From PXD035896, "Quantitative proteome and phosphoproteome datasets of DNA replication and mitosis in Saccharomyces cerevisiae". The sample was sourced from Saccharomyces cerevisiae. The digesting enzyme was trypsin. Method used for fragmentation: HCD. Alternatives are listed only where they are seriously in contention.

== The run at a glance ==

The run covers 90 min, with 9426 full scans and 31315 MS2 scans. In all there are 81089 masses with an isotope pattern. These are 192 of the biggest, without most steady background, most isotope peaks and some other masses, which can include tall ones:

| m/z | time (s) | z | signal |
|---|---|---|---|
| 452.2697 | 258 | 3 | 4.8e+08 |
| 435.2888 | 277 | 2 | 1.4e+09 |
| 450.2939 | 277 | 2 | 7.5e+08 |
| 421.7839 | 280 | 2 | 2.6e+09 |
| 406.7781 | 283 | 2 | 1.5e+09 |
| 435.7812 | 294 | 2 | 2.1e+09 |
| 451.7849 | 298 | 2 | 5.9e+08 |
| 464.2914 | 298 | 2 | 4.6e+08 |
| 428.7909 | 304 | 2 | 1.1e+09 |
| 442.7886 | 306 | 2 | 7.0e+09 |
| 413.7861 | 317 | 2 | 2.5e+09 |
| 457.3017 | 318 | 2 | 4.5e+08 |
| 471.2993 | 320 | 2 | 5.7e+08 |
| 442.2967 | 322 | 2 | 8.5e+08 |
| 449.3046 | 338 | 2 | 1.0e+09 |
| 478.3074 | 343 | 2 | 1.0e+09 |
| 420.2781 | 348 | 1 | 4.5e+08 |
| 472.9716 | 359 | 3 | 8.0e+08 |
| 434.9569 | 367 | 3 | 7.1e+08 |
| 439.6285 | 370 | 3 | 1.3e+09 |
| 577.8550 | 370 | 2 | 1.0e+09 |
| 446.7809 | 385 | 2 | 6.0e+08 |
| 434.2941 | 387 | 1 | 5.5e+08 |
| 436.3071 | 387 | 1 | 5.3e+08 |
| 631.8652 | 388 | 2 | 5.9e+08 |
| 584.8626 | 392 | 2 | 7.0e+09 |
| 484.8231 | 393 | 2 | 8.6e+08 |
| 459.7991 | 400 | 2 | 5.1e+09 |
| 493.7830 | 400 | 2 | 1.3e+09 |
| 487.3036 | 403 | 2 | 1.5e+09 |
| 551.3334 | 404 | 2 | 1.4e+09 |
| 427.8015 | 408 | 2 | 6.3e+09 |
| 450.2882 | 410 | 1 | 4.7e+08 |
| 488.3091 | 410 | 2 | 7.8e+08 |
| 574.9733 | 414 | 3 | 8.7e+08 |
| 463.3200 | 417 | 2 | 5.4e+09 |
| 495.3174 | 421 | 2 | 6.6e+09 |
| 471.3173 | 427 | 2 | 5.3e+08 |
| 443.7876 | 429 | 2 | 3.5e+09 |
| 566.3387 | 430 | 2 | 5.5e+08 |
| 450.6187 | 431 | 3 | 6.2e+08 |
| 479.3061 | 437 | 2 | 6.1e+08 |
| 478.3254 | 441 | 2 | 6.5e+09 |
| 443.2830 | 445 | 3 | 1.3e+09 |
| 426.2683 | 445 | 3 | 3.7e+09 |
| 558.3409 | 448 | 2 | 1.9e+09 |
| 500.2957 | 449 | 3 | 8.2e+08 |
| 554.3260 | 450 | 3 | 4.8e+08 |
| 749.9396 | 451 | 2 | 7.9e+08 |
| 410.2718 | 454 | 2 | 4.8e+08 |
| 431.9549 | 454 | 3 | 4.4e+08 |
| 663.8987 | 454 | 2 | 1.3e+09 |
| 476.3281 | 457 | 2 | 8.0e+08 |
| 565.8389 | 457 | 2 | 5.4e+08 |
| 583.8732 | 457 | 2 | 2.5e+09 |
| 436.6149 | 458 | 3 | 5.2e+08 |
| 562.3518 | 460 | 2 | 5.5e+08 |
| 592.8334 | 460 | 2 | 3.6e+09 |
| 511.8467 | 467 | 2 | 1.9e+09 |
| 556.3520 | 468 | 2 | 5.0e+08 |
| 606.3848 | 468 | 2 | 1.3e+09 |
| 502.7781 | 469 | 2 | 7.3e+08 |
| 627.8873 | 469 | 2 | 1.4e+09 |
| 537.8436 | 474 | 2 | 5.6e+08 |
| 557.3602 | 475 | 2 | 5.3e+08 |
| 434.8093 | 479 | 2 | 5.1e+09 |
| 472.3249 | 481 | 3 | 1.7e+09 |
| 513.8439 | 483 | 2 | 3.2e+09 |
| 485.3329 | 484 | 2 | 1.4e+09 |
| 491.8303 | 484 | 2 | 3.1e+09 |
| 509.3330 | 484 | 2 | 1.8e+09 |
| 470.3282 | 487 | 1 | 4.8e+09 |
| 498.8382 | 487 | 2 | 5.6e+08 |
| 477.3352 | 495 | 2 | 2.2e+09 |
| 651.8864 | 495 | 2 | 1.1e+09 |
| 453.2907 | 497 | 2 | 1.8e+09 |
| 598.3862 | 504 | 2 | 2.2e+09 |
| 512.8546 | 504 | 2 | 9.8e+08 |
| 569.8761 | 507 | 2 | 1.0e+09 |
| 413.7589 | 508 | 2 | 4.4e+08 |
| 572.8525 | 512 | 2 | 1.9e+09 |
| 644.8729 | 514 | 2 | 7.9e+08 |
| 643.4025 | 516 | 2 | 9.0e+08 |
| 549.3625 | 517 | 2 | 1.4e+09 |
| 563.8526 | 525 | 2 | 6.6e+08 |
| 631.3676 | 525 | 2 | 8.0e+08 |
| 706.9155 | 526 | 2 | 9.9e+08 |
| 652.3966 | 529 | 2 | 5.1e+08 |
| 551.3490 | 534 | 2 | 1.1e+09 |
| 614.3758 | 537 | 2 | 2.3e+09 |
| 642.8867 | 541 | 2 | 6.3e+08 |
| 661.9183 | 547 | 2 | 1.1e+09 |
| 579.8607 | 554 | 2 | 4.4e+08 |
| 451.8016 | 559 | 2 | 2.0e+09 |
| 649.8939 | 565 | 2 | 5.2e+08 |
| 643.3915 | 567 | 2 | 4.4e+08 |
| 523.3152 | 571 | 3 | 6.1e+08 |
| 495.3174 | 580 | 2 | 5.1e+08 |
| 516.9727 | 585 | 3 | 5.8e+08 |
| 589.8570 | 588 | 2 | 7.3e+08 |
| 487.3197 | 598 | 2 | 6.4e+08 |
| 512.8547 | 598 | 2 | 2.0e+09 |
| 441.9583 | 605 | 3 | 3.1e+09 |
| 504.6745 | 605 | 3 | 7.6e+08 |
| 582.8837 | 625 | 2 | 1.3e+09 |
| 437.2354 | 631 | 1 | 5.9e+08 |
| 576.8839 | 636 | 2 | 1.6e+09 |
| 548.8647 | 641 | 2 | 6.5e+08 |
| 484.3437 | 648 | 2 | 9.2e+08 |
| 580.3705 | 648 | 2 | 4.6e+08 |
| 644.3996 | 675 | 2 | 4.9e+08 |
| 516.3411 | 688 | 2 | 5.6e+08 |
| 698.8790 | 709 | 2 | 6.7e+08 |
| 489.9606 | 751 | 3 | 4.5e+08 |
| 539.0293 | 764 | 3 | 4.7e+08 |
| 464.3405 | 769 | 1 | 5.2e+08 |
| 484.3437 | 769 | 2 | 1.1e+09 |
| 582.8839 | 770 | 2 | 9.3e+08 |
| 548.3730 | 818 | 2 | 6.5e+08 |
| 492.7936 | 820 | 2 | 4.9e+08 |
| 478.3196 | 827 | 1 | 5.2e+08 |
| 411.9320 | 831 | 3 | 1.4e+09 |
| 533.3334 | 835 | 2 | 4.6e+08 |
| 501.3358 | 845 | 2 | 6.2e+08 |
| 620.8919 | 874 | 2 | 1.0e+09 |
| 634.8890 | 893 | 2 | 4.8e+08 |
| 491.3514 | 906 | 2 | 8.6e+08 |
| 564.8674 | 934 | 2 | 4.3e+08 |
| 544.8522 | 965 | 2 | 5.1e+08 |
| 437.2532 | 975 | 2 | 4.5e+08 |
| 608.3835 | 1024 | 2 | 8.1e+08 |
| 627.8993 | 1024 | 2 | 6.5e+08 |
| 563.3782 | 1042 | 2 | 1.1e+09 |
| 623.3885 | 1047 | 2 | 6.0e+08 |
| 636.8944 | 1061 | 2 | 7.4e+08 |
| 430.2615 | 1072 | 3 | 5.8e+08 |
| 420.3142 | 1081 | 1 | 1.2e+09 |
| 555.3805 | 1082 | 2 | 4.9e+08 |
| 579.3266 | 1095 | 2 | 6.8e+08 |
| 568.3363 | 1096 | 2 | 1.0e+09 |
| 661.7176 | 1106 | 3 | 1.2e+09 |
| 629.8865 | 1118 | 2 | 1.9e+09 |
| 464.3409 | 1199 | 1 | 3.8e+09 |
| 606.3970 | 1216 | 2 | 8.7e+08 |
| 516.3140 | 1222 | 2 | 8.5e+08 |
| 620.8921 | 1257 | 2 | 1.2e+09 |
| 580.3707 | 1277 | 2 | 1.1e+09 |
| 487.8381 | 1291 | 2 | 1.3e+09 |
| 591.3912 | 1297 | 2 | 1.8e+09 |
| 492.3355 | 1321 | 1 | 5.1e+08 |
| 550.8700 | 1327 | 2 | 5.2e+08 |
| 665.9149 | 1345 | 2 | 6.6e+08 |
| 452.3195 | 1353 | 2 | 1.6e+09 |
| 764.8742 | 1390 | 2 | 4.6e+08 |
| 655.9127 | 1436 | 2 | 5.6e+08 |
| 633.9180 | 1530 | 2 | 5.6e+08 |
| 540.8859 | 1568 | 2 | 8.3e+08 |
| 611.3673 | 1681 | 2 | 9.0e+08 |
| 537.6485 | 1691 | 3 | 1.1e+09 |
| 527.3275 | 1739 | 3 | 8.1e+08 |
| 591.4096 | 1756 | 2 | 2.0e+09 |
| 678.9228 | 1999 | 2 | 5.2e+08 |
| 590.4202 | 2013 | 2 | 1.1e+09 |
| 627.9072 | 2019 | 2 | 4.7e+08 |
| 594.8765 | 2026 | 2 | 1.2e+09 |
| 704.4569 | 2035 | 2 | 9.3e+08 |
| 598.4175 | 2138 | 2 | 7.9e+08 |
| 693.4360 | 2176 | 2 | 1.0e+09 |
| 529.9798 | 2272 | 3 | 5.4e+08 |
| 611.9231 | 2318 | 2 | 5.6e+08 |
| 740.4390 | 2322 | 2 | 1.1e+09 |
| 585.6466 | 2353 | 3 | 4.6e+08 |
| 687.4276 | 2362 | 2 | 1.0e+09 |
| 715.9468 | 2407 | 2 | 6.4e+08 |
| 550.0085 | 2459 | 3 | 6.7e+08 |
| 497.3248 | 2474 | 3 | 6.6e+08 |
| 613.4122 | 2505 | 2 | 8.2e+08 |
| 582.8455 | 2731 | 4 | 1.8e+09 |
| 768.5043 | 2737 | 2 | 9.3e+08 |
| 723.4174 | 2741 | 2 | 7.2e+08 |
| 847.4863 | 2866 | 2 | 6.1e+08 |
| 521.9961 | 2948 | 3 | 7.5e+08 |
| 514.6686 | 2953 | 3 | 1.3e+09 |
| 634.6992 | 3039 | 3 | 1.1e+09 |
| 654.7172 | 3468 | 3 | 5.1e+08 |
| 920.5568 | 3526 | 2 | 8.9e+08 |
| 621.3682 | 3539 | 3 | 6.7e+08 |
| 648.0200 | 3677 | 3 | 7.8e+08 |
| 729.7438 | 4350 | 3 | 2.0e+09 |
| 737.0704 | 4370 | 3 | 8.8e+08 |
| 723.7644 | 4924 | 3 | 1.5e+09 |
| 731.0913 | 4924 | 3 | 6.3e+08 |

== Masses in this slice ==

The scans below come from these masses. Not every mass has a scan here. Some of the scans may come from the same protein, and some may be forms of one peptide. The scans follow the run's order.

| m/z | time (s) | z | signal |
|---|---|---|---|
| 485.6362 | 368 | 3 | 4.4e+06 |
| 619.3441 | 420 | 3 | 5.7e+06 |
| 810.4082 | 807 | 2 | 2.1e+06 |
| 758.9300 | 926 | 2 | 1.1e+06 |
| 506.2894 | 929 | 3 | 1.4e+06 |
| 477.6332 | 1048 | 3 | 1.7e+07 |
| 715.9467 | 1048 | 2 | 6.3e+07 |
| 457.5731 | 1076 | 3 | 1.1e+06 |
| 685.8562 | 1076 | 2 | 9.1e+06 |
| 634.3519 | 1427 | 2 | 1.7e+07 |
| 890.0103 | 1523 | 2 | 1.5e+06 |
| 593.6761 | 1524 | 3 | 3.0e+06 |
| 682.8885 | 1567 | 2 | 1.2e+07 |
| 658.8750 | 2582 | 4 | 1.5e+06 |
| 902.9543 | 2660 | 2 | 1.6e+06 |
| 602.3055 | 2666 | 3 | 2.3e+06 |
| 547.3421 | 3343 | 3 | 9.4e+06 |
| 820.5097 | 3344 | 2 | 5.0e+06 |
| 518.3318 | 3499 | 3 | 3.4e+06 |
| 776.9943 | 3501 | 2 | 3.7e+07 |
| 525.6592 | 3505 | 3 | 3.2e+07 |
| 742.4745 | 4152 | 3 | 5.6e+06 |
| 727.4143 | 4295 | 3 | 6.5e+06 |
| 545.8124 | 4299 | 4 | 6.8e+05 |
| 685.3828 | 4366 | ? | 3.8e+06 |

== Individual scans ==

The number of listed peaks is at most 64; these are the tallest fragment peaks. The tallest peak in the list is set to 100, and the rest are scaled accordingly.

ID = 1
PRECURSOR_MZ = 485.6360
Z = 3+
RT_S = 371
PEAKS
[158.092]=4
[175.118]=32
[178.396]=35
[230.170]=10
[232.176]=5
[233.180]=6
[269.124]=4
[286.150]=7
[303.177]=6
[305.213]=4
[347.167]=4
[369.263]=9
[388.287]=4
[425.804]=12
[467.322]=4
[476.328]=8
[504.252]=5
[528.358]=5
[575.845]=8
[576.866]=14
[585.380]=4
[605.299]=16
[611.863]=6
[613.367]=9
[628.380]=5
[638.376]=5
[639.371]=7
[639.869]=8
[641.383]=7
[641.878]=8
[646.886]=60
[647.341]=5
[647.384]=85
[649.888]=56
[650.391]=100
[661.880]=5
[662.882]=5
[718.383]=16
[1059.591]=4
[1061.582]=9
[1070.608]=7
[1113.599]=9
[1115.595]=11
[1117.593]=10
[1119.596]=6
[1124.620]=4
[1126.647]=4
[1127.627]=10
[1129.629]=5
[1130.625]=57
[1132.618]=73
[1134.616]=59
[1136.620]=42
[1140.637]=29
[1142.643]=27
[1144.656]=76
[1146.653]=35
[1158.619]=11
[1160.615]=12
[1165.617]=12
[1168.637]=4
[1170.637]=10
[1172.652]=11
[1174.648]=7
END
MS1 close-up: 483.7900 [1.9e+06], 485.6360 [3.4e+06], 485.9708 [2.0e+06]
Peptide: (+304.21)-K(+304.21)ITSNQR - 90%
From: Phosphoglycerate kinase (PGK1, P00560)
Peaks accounted for:
mz,ion
158.092,y(1)-NH3
175.118,y(1)
286.150,y(2)-NH3
303.177,y(2)
305.213,intact tag
369.263,b(1)++
425.804,b(2)++
467.322,b(3)-H2O++
476.328,b(3)++
504.252,y(4)
576.866,b(5)++
605.299,y(5)
718.383,y(6)

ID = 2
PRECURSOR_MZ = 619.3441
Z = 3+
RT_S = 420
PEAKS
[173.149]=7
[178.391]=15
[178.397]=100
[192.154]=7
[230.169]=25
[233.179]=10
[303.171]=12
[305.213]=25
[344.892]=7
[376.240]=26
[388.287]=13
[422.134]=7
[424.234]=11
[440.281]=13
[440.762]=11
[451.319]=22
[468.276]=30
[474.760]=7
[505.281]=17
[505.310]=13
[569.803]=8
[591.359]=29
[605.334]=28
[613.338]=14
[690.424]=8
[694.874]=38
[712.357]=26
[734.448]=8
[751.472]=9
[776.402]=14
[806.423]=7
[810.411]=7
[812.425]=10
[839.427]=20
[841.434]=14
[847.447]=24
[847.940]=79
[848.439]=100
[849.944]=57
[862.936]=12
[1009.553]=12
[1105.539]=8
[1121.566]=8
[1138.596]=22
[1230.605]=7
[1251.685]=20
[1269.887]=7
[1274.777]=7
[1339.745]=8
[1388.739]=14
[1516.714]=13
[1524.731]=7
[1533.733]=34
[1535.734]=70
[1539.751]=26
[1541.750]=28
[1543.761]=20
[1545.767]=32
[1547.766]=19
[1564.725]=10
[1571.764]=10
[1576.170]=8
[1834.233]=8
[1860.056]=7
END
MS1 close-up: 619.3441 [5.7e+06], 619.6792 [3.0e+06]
Peptide: (+304.21)-YHIEEEGSRK(+304.21) - 99%
From: Phosphoglycerate kinase (PGK1, P00560)
Peaks accounted for:
mz,ion
303.171,b(2)++
305.213,intact tag
376.240,y(4)++
424.234,b(4)++
440.281,a(1)
440.762,y(5)++
451.319,y(1)
468.276,b(1)
505.281,y(6)++
569.803,y(7)++
605.334,b(2)
613.338,precursor-H2O+++
690.424,a(3)
694.874,y(9)++
734.448,y(4)-NH3
751.472,y(4)
1009.553,y(6)
1105.539,b(6)
1121.566,y(7)-NH3
1138.596,y(7)
1251.685,y(8)
1388.739,y(9)

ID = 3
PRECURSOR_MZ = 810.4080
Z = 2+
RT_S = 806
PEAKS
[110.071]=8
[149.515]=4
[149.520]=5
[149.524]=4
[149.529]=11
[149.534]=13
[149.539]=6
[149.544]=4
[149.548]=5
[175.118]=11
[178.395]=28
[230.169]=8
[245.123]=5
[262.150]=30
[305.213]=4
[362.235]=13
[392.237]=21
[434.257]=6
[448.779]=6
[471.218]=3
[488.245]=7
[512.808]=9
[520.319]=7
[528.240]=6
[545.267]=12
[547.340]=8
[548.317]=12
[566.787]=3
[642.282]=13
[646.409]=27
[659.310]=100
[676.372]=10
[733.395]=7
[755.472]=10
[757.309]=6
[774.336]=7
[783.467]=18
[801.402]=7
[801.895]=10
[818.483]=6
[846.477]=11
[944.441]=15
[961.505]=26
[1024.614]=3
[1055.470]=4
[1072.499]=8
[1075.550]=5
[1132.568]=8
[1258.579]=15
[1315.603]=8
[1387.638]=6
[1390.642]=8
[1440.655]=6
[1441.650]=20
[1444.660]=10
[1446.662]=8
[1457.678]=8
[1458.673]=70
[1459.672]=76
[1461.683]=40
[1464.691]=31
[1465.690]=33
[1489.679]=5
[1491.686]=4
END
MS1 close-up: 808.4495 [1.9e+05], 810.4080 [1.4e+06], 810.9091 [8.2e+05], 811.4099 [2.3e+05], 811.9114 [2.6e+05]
Peptide: (+304.21)-GWQGLDNGPESR - 99%
From: Phosphoglycerate kinase (PGK1, P00560)
Peaks accounted for:
mz,ion
175.118,y(1)
245.123,y(2)-NH3
262.150,y(2)
305.213,intact tag
362.235,b(1)
471.218,y(4)-NH3
488.245,y(4)
520.319,a(2)
528.240,y(5)-NH3
545.267,y(5)
548.317,b(2)
642.282,y(6)-NH3
659.310,y(6)
676.372,b(3)
733.395,b(4)
757.309,y(7)-NH3
774.336,y(7)
801.402,precursor-H2O++
801.895,precursor-NH3++
818.483,a(5)
846.477,b(5)
944.441,y(9)
961.505,b(6)
1055.470,y(10)-NH3
1072.499,y(10)
1075.550,b(7)
1132.568,b(8)
1258.579,y(11)

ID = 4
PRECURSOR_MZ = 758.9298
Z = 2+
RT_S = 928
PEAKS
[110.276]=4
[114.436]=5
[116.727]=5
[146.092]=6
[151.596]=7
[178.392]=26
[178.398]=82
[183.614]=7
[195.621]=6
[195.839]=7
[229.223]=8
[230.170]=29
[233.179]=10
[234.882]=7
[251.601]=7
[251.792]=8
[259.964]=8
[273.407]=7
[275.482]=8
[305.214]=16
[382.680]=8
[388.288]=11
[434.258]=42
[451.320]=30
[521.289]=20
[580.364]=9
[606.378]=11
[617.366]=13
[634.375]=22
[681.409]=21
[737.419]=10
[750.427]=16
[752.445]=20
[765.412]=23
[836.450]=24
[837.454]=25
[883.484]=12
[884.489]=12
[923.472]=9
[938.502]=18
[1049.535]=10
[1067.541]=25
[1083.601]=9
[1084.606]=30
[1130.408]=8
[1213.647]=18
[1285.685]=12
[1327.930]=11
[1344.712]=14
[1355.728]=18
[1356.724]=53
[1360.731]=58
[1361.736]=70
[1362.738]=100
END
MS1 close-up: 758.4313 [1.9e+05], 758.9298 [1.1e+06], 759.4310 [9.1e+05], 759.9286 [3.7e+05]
Peptide: (+304.21)-ESLMATEK(+304.21) - 99%
From: Cytochrome c oxidase subunit 13, mitochondrial (COX13, P32799)
Peaks accounted for:
mz,ion
305.214,intact tag
434.258,b(1)
451.320,y(1)
521.289,b(2)
580.364,y(2)
606.378,a(3)
634.375,b(3)
681.409,y(3)
737.419,a(4)
752.445,y(4)
765.412,b(4)
836.450,b(5)
837.454,b(5) isotope
883.484,y(5)
884.489,y(5) isotope
1083.601,y(7)

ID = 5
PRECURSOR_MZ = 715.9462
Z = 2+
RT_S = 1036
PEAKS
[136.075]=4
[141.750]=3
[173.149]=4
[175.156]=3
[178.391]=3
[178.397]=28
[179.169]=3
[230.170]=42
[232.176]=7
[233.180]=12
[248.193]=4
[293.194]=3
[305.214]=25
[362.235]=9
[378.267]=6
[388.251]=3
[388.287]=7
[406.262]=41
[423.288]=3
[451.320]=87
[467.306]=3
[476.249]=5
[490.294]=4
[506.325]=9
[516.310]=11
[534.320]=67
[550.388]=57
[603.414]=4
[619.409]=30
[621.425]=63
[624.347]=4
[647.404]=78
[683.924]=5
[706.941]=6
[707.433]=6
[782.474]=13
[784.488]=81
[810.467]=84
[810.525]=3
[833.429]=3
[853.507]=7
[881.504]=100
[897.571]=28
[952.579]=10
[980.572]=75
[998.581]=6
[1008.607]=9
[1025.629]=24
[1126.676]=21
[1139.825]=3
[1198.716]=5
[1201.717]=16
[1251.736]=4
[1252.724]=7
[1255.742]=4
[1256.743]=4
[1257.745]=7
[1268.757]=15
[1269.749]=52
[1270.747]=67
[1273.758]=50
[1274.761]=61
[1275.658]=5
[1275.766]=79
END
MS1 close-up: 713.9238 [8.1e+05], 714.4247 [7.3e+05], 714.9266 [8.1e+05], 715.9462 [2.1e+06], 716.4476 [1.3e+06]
Peptide: (+304.21)-TQIYAVK(+304.21) - 99%
From: 13 kDa ribonucleoprotein-associated protein (SNU13, P39990)
Peaks accounted for:
mz,ion
136.075,imm. Y
305.214,intact tag
378.267,a(1)
406.262,b(1)
451.320,y(1)
476.249,internal-QIYA
506.325,a(2)
516.310,b(2)-H2O
534.320,b(2)
550.388,y(2)
603.414,y(3)-H2O
619.409,a(3)
621.425,y(3)
647.404,b(3)
706.941,precursor-H2O++
707.433,precursor-NH3++
782.474,a(4)
784.488,y(4)
810.467,b(4)
853.507,a(5)
881.504,b(5)
897.571,y(5)
952.579,a(6)
980.572,b(6)
1008.607,y(6)-NH3
1025.629,y(6)

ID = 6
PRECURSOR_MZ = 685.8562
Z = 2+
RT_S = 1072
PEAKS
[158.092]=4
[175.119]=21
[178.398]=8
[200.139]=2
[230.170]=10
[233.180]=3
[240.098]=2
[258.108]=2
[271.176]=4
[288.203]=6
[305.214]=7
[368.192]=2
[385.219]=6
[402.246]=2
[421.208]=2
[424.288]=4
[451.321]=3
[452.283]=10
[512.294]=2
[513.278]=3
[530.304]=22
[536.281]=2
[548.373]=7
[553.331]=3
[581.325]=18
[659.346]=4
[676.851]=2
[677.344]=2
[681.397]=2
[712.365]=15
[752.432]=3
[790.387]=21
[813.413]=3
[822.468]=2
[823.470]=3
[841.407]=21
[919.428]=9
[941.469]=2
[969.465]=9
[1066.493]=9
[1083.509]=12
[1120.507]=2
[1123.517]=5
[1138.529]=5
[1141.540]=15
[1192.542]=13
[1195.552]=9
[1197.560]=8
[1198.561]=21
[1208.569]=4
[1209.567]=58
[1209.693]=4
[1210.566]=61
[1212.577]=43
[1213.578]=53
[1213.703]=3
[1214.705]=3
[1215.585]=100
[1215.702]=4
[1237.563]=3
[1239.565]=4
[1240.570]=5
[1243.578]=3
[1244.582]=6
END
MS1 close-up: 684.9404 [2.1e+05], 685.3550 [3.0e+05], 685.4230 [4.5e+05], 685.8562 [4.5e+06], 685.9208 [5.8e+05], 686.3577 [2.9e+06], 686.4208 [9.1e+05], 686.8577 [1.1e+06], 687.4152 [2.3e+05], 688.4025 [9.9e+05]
Peptide: (+304.21)-FEMEQNLR - 99%
From: Keratin, type I cytoskeletal 9 (KRT9, P35527, Homo sapiens) (or a close relative), a common contaminant
Peaks accounted for:
mz,ion
158.092,y(1)-NH3
175.119,y(1)
271.176,y(2)-NH3
288.203,y(2)
305.214,intact tag
385.219,y(3)-NH3
402.246,y(3)
424.288,a(1)
452.283,b(1)
512.294,y(4)-H2O
513.278,y(4)-NH3
530.304,y(4)
553.331,a(2)
581.325,b(2)
659.346,y(5)
676.851,precursor-H2O++
677.344,precursor-NH3++
712.365,b(3)
790.387,y(6)
813.413,a(4)
841.407,b(4)
919.428,y(7)
941.469,a(5)
969.465,b(5)
1083.509,b(6)

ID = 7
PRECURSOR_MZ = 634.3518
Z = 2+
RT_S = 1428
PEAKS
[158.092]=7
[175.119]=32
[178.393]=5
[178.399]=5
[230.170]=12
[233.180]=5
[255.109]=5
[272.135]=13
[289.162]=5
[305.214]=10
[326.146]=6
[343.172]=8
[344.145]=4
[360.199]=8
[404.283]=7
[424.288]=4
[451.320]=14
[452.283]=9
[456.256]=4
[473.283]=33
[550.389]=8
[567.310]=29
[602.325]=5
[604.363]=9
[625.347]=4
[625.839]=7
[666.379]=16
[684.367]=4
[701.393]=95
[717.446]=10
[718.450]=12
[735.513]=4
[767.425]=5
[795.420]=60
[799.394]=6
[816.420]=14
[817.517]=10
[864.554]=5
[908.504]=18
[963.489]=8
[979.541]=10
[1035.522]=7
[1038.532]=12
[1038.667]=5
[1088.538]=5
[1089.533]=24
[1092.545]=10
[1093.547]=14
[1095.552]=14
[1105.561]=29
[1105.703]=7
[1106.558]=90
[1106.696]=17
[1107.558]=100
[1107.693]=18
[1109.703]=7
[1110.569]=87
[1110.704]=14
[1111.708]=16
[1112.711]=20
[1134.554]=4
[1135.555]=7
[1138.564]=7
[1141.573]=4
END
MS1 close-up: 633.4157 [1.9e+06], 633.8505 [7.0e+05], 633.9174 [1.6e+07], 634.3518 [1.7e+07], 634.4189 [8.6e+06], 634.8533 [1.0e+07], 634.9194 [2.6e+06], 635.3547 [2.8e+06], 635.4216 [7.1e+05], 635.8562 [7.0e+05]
Peptide: (+304.21)-FDVEIANR - 99%
From: Putative redox protein FMP46, mitochondrial (FMP46, P36141)
Peaks accounted for:
mz,ion
158.092,y(1)-NH3
175.119,y(1)
272.135,y(2)-NH3
289.162,y(2)
305.214,intact tag
343.172,y(3)-NH3
344.145,internal-DVE
360.199,y(3)
424.288,a(1)
452.283,b(1)
456.256,y(4)-NH3
473.283,y(4)
567.310,b(2)
602.325,y(5)
625.347,precursor-H2O++
625.839,precursor-NH3++
666.379,b(3)
684.367,y(6)-NH3
701.393,y(6)
767.425,a(4)
795.420,b(4)
799.394,y(7)-NH3
816.420,y(7)
908.504,b(5)
979.541,b(6)

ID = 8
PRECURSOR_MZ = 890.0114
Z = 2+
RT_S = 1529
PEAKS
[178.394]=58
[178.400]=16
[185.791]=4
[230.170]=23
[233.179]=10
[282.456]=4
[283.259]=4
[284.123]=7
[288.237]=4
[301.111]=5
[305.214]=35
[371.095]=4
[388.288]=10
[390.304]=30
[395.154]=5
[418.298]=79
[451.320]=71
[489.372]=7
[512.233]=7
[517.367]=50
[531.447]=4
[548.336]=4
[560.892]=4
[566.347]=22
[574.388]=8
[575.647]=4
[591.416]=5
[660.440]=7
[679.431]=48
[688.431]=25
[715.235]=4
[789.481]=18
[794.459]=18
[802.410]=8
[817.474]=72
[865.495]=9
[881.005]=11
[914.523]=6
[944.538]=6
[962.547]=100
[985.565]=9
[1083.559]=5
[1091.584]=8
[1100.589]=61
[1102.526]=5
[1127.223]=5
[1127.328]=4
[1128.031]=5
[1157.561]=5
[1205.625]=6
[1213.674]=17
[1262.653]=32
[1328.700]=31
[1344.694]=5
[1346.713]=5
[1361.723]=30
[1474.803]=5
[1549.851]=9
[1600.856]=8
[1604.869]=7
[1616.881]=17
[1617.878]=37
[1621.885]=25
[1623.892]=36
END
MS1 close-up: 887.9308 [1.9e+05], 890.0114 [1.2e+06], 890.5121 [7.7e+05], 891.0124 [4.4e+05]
Peptide: (+304.21)-LVGNEPADIDK(+304.21) - 99%
From: Putative redox protein FMP46, mitochondrial (FMP46, P36141)
Peaks accounted for:
mz,ion
284.123,internal-PAD
305.214,intact tag
390.304,a(1)
418.298,b(1)
451.320,y(1)
489.372,a(2)
512.233,internal-PADID
517.367,b(2)
548.336,y(2)-H2O
566.347,y(2)
574.388,b(3)
660.440,a(4)
679.431,y(3)
688.431,b(4)
789.481,a(5)
794.459,y(4)
817.474,b(5)
865.495,y(5)
881.005,precursor-H2O++
914.523,b(6)
944.538,y(6)-H2O
962.547,y(6)
985.565,b(7)
1083.559,b(8)-NH3
1091.584,y(7)
1100.589,b(8)
1205.625,y(8)
1213.674,b(9)
1262.653,y(9)
1328.700,b(10)
1344.694,y(10)-NH3
1361.723,y(10)

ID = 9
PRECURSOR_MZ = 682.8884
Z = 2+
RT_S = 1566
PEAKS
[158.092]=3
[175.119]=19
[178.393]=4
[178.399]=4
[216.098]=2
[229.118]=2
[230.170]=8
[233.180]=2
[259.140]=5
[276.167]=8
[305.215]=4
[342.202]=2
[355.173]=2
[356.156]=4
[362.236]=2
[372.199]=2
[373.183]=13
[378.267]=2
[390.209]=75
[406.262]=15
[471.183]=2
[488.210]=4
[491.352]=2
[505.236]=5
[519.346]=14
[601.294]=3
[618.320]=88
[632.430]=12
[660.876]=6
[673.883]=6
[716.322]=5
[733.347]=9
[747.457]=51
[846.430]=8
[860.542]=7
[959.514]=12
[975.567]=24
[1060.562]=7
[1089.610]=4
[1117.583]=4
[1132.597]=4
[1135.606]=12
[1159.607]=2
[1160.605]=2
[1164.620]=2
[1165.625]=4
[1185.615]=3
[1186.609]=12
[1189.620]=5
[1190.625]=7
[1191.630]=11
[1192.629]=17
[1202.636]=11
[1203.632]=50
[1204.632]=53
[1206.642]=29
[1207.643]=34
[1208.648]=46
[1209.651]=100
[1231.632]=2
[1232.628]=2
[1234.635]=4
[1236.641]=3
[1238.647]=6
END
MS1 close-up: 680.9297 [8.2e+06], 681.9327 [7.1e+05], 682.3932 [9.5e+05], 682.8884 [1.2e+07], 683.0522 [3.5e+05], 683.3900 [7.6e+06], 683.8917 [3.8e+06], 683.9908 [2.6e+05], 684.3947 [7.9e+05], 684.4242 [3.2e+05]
Peptide: (+304.21)-TLLDIDNTR - 99%
From: Keratin, type I cytoskeletal 9 (KRT9, P35527, Homo sapiens) (or a close relative), a common contaminant
Peaks accounted for:
mz,ion
158.092,y(1)-NH3
175.119,y(1)
216.098,internal-NT
229.118,internal-LD
259.140,y(2)-NH3
276.167,y(2)
305.215,intact tag
342.202,internal-LLD
372.199,y(3)-H2O
373.183,y(3)-NH3
378.267,a(1)
390.209,y(3)
406.262,b(1)
488.210,y(4)-NH3
491.352,a(2)
505.236,y(4)
519.346,b(2)
601.294,y(5)-NH3
618.320,y(5)
632.430,b(3)
673.883,precursor-H2O++
716.322,y(6)-NH3
733.347,y(6)
747.457,b(4)
846.430,y(7)
860.542,b(5)
959.514,y(8)
975.567,b(6)
1089.610,b(7)

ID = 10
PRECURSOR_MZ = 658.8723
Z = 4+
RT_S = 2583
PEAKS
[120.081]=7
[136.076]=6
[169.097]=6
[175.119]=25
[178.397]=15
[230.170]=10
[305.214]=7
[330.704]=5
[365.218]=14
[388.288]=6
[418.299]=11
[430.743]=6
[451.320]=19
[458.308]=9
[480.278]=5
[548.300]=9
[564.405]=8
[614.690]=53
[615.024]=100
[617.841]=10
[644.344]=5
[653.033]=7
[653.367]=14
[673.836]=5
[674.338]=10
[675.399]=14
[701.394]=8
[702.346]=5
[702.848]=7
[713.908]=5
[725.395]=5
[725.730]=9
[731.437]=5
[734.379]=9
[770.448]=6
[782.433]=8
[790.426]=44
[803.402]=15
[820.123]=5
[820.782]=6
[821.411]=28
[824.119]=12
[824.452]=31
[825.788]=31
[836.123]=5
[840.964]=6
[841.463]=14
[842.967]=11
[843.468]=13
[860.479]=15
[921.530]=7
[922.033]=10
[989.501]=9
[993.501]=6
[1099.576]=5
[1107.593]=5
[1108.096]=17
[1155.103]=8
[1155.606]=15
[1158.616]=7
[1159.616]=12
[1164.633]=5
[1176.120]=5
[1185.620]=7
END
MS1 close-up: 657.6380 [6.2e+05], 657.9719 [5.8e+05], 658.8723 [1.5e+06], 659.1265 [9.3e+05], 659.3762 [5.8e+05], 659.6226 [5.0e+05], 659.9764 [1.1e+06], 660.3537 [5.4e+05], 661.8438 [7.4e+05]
Peptide: (+304.21)-LAADDFRLK(+304.21)YENEVALR picked at isotope +1 - 65%
From: Keratin, type I cytoskeletal 10 (KRT10, P13645, Homo sapiens) (or a close relative), a common contaminant, if the peptide is right
Peaks accounted for:
mz,ion
120.081,imm. F
136.076,imm. Y
175.119,y(1)
305.214,intact tag
418.299,b(1)
458.308,y(4)
614.690,y(12)+++
615.024,y(12)+++ isotope
653.033,y(13)+++
653.367,y(13)+++ isotope
675.399,b(4)
701.394,y(6)
725.395,b(13)+++
725.730,b(13)+++ isotope
790.426,b(5)
921.530,y(12)++
922.033,y(12)++ isotope
993.501,y(8)
1107.593,y(16)++
1108.096,y(16)++ isotope

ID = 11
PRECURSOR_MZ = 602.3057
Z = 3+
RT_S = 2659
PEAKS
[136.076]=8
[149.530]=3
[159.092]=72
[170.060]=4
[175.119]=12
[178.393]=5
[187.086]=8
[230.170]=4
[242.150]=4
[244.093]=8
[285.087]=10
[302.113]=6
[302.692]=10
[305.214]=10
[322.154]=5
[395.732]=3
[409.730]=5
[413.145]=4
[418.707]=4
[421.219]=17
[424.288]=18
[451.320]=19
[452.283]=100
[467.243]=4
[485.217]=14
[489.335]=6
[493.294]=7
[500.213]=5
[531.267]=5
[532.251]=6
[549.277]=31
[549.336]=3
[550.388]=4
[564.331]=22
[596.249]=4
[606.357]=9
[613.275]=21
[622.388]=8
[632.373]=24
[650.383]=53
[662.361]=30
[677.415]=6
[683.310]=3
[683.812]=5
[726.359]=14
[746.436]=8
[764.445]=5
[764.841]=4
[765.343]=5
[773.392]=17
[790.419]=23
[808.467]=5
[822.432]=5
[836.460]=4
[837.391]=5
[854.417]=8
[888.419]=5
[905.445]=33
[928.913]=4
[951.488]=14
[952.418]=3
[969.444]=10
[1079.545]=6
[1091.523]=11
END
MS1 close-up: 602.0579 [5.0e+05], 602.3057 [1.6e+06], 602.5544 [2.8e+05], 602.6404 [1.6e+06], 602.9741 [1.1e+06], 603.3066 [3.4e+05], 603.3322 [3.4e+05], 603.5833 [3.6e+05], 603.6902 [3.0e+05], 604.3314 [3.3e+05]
Peptide: (+304.21)-FPTWDQLQYM(+15.99)R - 99%
From: Putative redox protein FMP46, mitochondrial (FMP46, P36141)
Peaks accounted for:
mz,ion
136.076,imm. Y
159.092,imm. W
175.119,y(1)
242.150,internal-QL
244.093,internal-DQ
302.113,internal-WD
305.214,intact tag
322.154,y(2)
421.219,y(3)-CH4SO
424.288,a(1)
452.283,b(1)
485.217,y(3)
500.213,internal-PTWD
549.277,y(4)-CH4SO
549.336,b(2)
596.249,y(4)-NH3
613.275,y(4)
622.388,a(3)
632.373,b(3)-H2O
650.383,b(3)
662.361,y(5)-CH4SO
726.359,y(5)
790.419,y(6)-CH4SO
808.467,a(4)
836.460,b(4)
837.391,y(6)-NH3
854.417,y(6)
905.445,y(7)-CH4SO
951.488,b(5)
952.418,y(7)-NH3
969.444,y(7)
1079.545,b(6)
1091.523,y(8)-CH4SO

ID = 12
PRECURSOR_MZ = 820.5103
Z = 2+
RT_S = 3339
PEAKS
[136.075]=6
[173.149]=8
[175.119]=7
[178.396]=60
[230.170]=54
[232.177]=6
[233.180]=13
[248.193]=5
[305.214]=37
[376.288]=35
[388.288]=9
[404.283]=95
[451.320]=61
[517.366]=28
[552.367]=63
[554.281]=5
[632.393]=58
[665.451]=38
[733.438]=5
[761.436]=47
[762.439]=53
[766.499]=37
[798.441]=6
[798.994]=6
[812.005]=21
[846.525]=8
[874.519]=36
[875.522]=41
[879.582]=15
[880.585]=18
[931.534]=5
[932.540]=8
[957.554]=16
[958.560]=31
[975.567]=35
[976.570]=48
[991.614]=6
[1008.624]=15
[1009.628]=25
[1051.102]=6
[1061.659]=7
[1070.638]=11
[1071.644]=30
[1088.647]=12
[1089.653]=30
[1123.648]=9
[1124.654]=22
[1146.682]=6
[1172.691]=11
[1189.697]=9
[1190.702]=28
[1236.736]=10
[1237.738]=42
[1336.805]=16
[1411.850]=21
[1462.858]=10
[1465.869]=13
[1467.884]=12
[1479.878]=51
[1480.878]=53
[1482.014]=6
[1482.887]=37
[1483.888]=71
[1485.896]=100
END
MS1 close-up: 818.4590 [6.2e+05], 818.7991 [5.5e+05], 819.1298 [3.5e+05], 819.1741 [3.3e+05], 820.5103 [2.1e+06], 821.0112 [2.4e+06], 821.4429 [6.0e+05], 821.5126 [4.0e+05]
Peptide: (+304.21)-VLDELTLTK(+304.21) - 99%
From: Keratin, type I cytoskeletal 10 (KRT10, P13645, Homo sapiens) (or a close relative), a common contaminant
Peaks accounted for:
mz,ion
305.214,intact tag
376.288,a(1)
404.283,b(1)
451.320,y(1)
517.366,b(2)
552.367,y(2)
632.393,b(3)
665.451,y(3)
733.438,a(4)
761.436,b(4)
766.499,y(4)
846.525,a(5)
874.519,b(5)
879.582,y(5)
957.554,b(6)-H2O
975.567,b(6)
1008.624,y(6)
1070.638,b(7)-H2O
1088.647,b(7)
1123.648,y(7)
1189.697,b(8)
1236.736,y(8)

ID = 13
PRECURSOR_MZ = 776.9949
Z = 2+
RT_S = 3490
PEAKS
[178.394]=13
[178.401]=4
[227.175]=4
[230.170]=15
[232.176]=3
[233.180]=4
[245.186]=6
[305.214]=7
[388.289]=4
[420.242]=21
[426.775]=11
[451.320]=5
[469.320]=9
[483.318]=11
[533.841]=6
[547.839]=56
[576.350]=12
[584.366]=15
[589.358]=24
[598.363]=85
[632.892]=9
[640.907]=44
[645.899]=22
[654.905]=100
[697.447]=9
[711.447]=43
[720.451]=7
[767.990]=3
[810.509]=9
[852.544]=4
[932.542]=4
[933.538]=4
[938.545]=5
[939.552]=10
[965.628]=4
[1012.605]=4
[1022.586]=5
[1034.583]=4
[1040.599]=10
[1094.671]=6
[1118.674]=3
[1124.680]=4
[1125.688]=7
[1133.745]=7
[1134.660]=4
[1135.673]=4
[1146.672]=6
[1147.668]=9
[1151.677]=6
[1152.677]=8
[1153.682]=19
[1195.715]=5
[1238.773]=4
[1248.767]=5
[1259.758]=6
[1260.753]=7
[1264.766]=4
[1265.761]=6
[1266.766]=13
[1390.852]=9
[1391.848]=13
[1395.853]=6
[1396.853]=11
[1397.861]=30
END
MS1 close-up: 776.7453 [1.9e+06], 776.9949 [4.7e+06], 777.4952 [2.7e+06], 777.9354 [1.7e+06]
Peptide: (+304.21)-DK(+304.21)IETLLI - 98%
From: 13 kDa ribonucleoprotein-associated protein (SNU13, P39990)
Peaks accounted for:
mz,ion
227.175,y(2)-H2O
245.186,y(2)
305.214,intact tag
420.242,b(1)
547.839,b(4)++
589.358,b(5)-H2O++
598.363,b(5)++
645.899,b(6)-H2O++
654.905,b(6)++
711.447,b(7)++
767.990,precursor-H2O++
852.544,b(2)
965.628,b(3)
1094.671,b(4)
1133.745,y(7)
1195.715,b(5)

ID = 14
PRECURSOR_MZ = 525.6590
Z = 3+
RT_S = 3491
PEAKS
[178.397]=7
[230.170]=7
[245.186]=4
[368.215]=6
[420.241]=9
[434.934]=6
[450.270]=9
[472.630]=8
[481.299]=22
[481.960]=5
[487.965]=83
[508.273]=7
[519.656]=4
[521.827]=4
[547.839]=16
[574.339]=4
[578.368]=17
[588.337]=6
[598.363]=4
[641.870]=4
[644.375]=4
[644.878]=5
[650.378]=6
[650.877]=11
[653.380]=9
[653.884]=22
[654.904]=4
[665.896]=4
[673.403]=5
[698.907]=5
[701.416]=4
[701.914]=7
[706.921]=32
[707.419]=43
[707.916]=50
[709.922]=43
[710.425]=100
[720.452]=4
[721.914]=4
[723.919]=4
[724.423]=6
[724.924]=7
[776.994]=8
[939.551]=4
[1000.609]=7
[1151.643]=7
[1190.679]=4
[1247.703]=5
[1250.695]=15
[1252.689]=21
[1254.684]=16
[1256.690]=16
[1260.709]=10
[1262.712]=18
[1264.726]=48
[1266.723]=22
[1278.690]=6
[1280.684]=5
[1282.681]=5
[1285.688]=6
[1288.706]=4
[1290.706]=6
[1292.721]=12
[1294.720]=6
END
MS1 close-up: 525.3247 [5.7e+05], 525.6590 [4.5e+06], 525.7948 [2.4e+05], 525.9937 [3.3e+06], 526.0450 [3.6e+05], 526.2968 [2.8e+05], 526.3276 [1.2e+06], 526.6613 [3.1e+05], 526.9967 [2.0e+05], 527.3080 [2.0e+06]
Peptide: none found

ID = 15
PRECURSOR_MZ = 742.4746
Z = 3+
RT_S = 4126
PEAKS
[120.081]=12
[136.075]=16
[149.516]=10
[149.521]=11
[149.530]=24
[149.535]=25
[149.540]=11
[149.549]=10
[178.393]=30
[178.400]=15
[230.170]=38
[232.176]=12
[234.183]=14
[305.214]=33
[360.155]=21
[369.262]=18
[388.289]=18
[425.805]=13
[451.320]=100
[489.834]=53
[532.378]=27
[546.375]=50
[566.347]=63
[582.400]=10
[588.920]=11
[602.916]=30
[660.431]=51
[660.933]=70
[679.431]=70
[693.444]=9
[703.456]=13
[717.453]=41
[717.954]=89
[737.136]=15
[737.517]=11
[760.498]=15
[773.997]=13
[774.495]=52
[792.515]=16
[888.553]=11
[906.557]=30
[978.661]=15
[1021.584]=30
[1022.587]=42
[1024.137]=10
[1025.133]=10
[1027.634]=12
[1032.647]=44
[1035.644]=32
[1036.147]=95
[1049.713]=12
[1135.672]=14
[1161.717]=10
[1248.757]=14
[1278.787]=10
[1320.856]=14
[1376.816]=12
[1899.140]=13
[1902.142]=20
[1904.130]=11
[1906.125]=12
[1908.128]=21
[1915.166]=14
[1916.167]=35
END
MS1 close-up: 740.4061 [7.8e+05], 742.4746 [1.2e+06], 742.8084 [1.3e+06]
Peptide: (+304.21)-K(+304.21)IQLIDNLLDK(+304.21) - 99%
From: Phosphoglycerate kinase (PGK1, P00560)
Peaks accounted for:
mz,ion
305.214,intact tag
369.262,b(1)++
425.805,b(2)++
451.320,y(1)
489.834,b(3)++
546.375,b(4)++
566.347,y(2)
602.916,b(5)++
660.431,b(6)++
660.933,b(6)++ isotope
679.431,y(3)
717.453,b(7)++
737.517,b(1)
773.997,b(8)++
792.515,y(4)
888.553,y(5)-H2O
906.557,y(5)
978.661,b(3)
1021.584,y(6)

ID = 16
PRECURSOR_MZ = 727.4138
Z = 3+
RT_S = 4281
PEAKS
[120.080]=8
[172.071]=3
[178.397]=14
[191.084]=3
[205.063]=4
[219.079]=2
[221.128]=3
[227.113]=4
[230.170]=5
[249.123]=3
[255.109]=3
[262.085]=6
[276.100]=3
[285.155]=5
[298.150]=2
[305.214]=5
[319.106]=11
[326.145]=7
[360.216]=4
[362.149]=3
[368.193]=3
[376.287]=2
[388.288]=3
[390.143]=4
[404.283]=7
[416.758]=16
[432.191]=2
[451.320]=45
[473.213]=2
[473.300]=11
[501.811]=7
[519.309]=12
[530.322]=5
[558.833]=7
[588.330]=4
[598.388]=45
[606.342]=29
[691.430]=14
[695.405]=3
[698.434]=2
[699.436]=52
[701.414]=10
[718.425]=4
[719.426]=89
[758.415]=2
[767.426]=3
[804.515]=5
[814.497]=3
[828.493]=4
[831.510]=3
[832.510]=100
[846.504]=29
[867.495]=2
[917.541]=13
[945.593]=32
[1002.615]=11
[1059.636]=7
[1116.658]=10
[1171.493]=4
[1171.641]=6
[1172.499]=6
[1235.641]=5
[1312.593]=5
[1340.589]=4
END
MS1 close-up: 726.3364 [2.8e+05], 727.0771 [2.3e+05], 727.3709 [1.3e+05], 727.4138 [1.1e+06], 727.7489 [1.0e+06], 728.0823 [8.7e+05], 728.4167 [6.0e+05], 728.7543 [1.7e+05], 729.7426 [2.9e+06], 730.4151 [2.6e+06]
Peptide: (+304.21)-VDSIIIGGGM(+15.99)AFTFK(+304.21) - 99%
From: Phosphoglycerate kinase (PGK1, P00560)
Peaks accounted for:
mz,ion
120.080,imm. F
172.071,internal-GGG
191.084,internal-M(+15.99)A-CO
205.063,internal-GM(+15.99)
219.079,internal-M(+15.99)A
221.128,internal-FT-CO
249.123,internal-FT
262.085,internal-GGM(+15.99)
276.100,internal-GM(+15.99)A
285.155,internal-IGGG
305.214,intact tag
319.106,internal-GGGM(+15.99)
376.287,a(1)
404.283,b(1)
451.320,y(1)
519.309,b(2)
588.330,b(3)-H2O
598.388,y(2)
606.342,b(3)
691.430,a(4)
699.436,y(3)
701.414,b(4)-H2O
719.426,b(4)
804.515,a(5)
814.497,b(5)-H2O
828.493,y(4)-H2O
832.510,b(5)
846.504,y(4)
917.541,y(5)
945.593,b(6)
1002.615,b(7)
1059.636,b(8)
1116.658,b(9)
1171.641,y(9)-CH4SO
1235.641,y(9)

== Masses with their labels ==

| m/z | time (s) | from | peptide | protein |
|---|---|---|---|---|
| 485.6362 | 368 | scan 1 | (+304.21)-K(+304.21)ITSNQR | PGK1 |
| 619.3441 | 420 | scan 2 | (+304.21)-YHIEEEGSRK(+304.21) | PGK1 |
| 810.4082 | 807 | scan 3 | (+304.21)-GWQGLDNGPESR | PGK1 |
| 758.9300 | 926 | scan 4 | (+304.21)-ESLMATEK(+304.21) | COX13 |
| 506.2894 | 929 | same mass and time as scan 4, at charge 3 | (+304.21)-ESLMATEK(+304.21) | COX13 |
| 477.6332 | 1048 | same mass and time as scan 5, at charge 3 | (+304.21)-TQIYAVK(+304.21) | SNU13 |
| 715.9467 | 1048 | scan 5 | (+304.21)-TQIYAVK(+304.21) | SNU13 |
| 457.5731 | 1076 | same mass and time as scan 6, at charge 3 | (+304.21)-FEMEQNLR | KRT9 of Homo sapiens (or a close relative), a contaminant |
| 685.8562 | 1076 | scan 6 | (+304.21)-FEMEQNLR | KRT9 of Homo sapiens (or a close relative), a contaminant |
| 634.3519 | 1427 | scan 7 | (+304.21)-FDVEIANR | FMP46 |
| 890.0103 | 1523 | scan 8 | (+304.21)-LVGNEPADIDK(+304.21) | FMP46 |
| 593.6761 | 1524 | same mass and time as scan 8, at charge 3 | (+304.21)-LVGNEPADIDK(+304.21) | FMP46 |
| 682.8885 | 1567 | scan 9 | (+304.21)-TLLDIDNTR | KRT9 of Homo sapiens (or a close relative), a contaminant |
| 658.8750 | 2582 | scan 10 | (+304.21)-LAADDFRLK(+304.21)YENEVALR picked at isotope +1 (uncertain) | KRT10 of Homo sapiens (or a close relative), a contaminant, if the peptide is right |
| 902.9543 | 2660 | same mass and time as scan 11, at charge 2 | (+304.21)-FPTWDQLQYM(+15.99)R | FMP46 |
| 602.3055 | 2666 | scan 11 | (+304.21)-FPTWDQLQYM(+15.99)R | FMP46 |
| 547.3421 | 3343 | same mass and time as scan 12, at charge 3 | (+304.21)-VLDELTLTK(+304.21) | KRT10 of Homo sapiens (or a close relative), a contaminant |
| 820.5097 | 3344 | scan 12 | (+304.21)-VLDELTLTK(+304.21) | KRT10 of Homo sapiens (or a close relative), a contaminant |
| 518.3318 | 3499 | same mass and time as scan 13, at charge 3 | (+304.21)-DK(+304.21)IETLLI | SNU13 |
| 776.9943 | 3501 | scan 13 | (+304.21)-DK(+304.21)IETLLI | SNU13 |
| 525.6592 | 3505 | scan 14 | unlabelled | - |
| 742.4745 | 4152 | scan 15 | (+304.21)-K(+304.21)IQLIDNLLDK(+304.21) | PGK1 |
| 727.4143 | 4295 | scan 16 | (+304.21)-VDSIIIGGGM(+15.99)AFTFK(+304.21) | PGK1 |
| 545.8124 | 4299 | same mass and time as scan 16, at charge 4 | (+304.21)-VDSIIIGGGM(+15.99)AFTFK(+304.21) | PGK1 |
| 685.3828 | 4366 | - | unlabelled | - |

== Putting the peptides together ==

- Scans 1, 2, 3, 15 and 16: 5 peptides of Phosphoglycerate kinase (PGK1, P00560). These scans cover residues 33-39, 123-132, 218-243 and 308-319 of its 416 residues.
- Scans 5 and 13: 2 peptides of 13 kDa ribonucleoprotein-associated protein (SNU13, P39990). These scans cover residues 112-126 of its 126 residues.
- Scans 6 and 9: 2 peptides of Keratin, type I cytoskeletal 9 (KRT9, P35527, Homo sapiens), a common contaminant. These scans cover residues 225-233 and 243-250 of its 623 residues.
- Scans 7, 8 and 11: 3 peptides of Putative redox protein FMP46, mitochondrial (FMP46, P36141). These scans cover residues 42-60 and 117-127 of its 133 residues.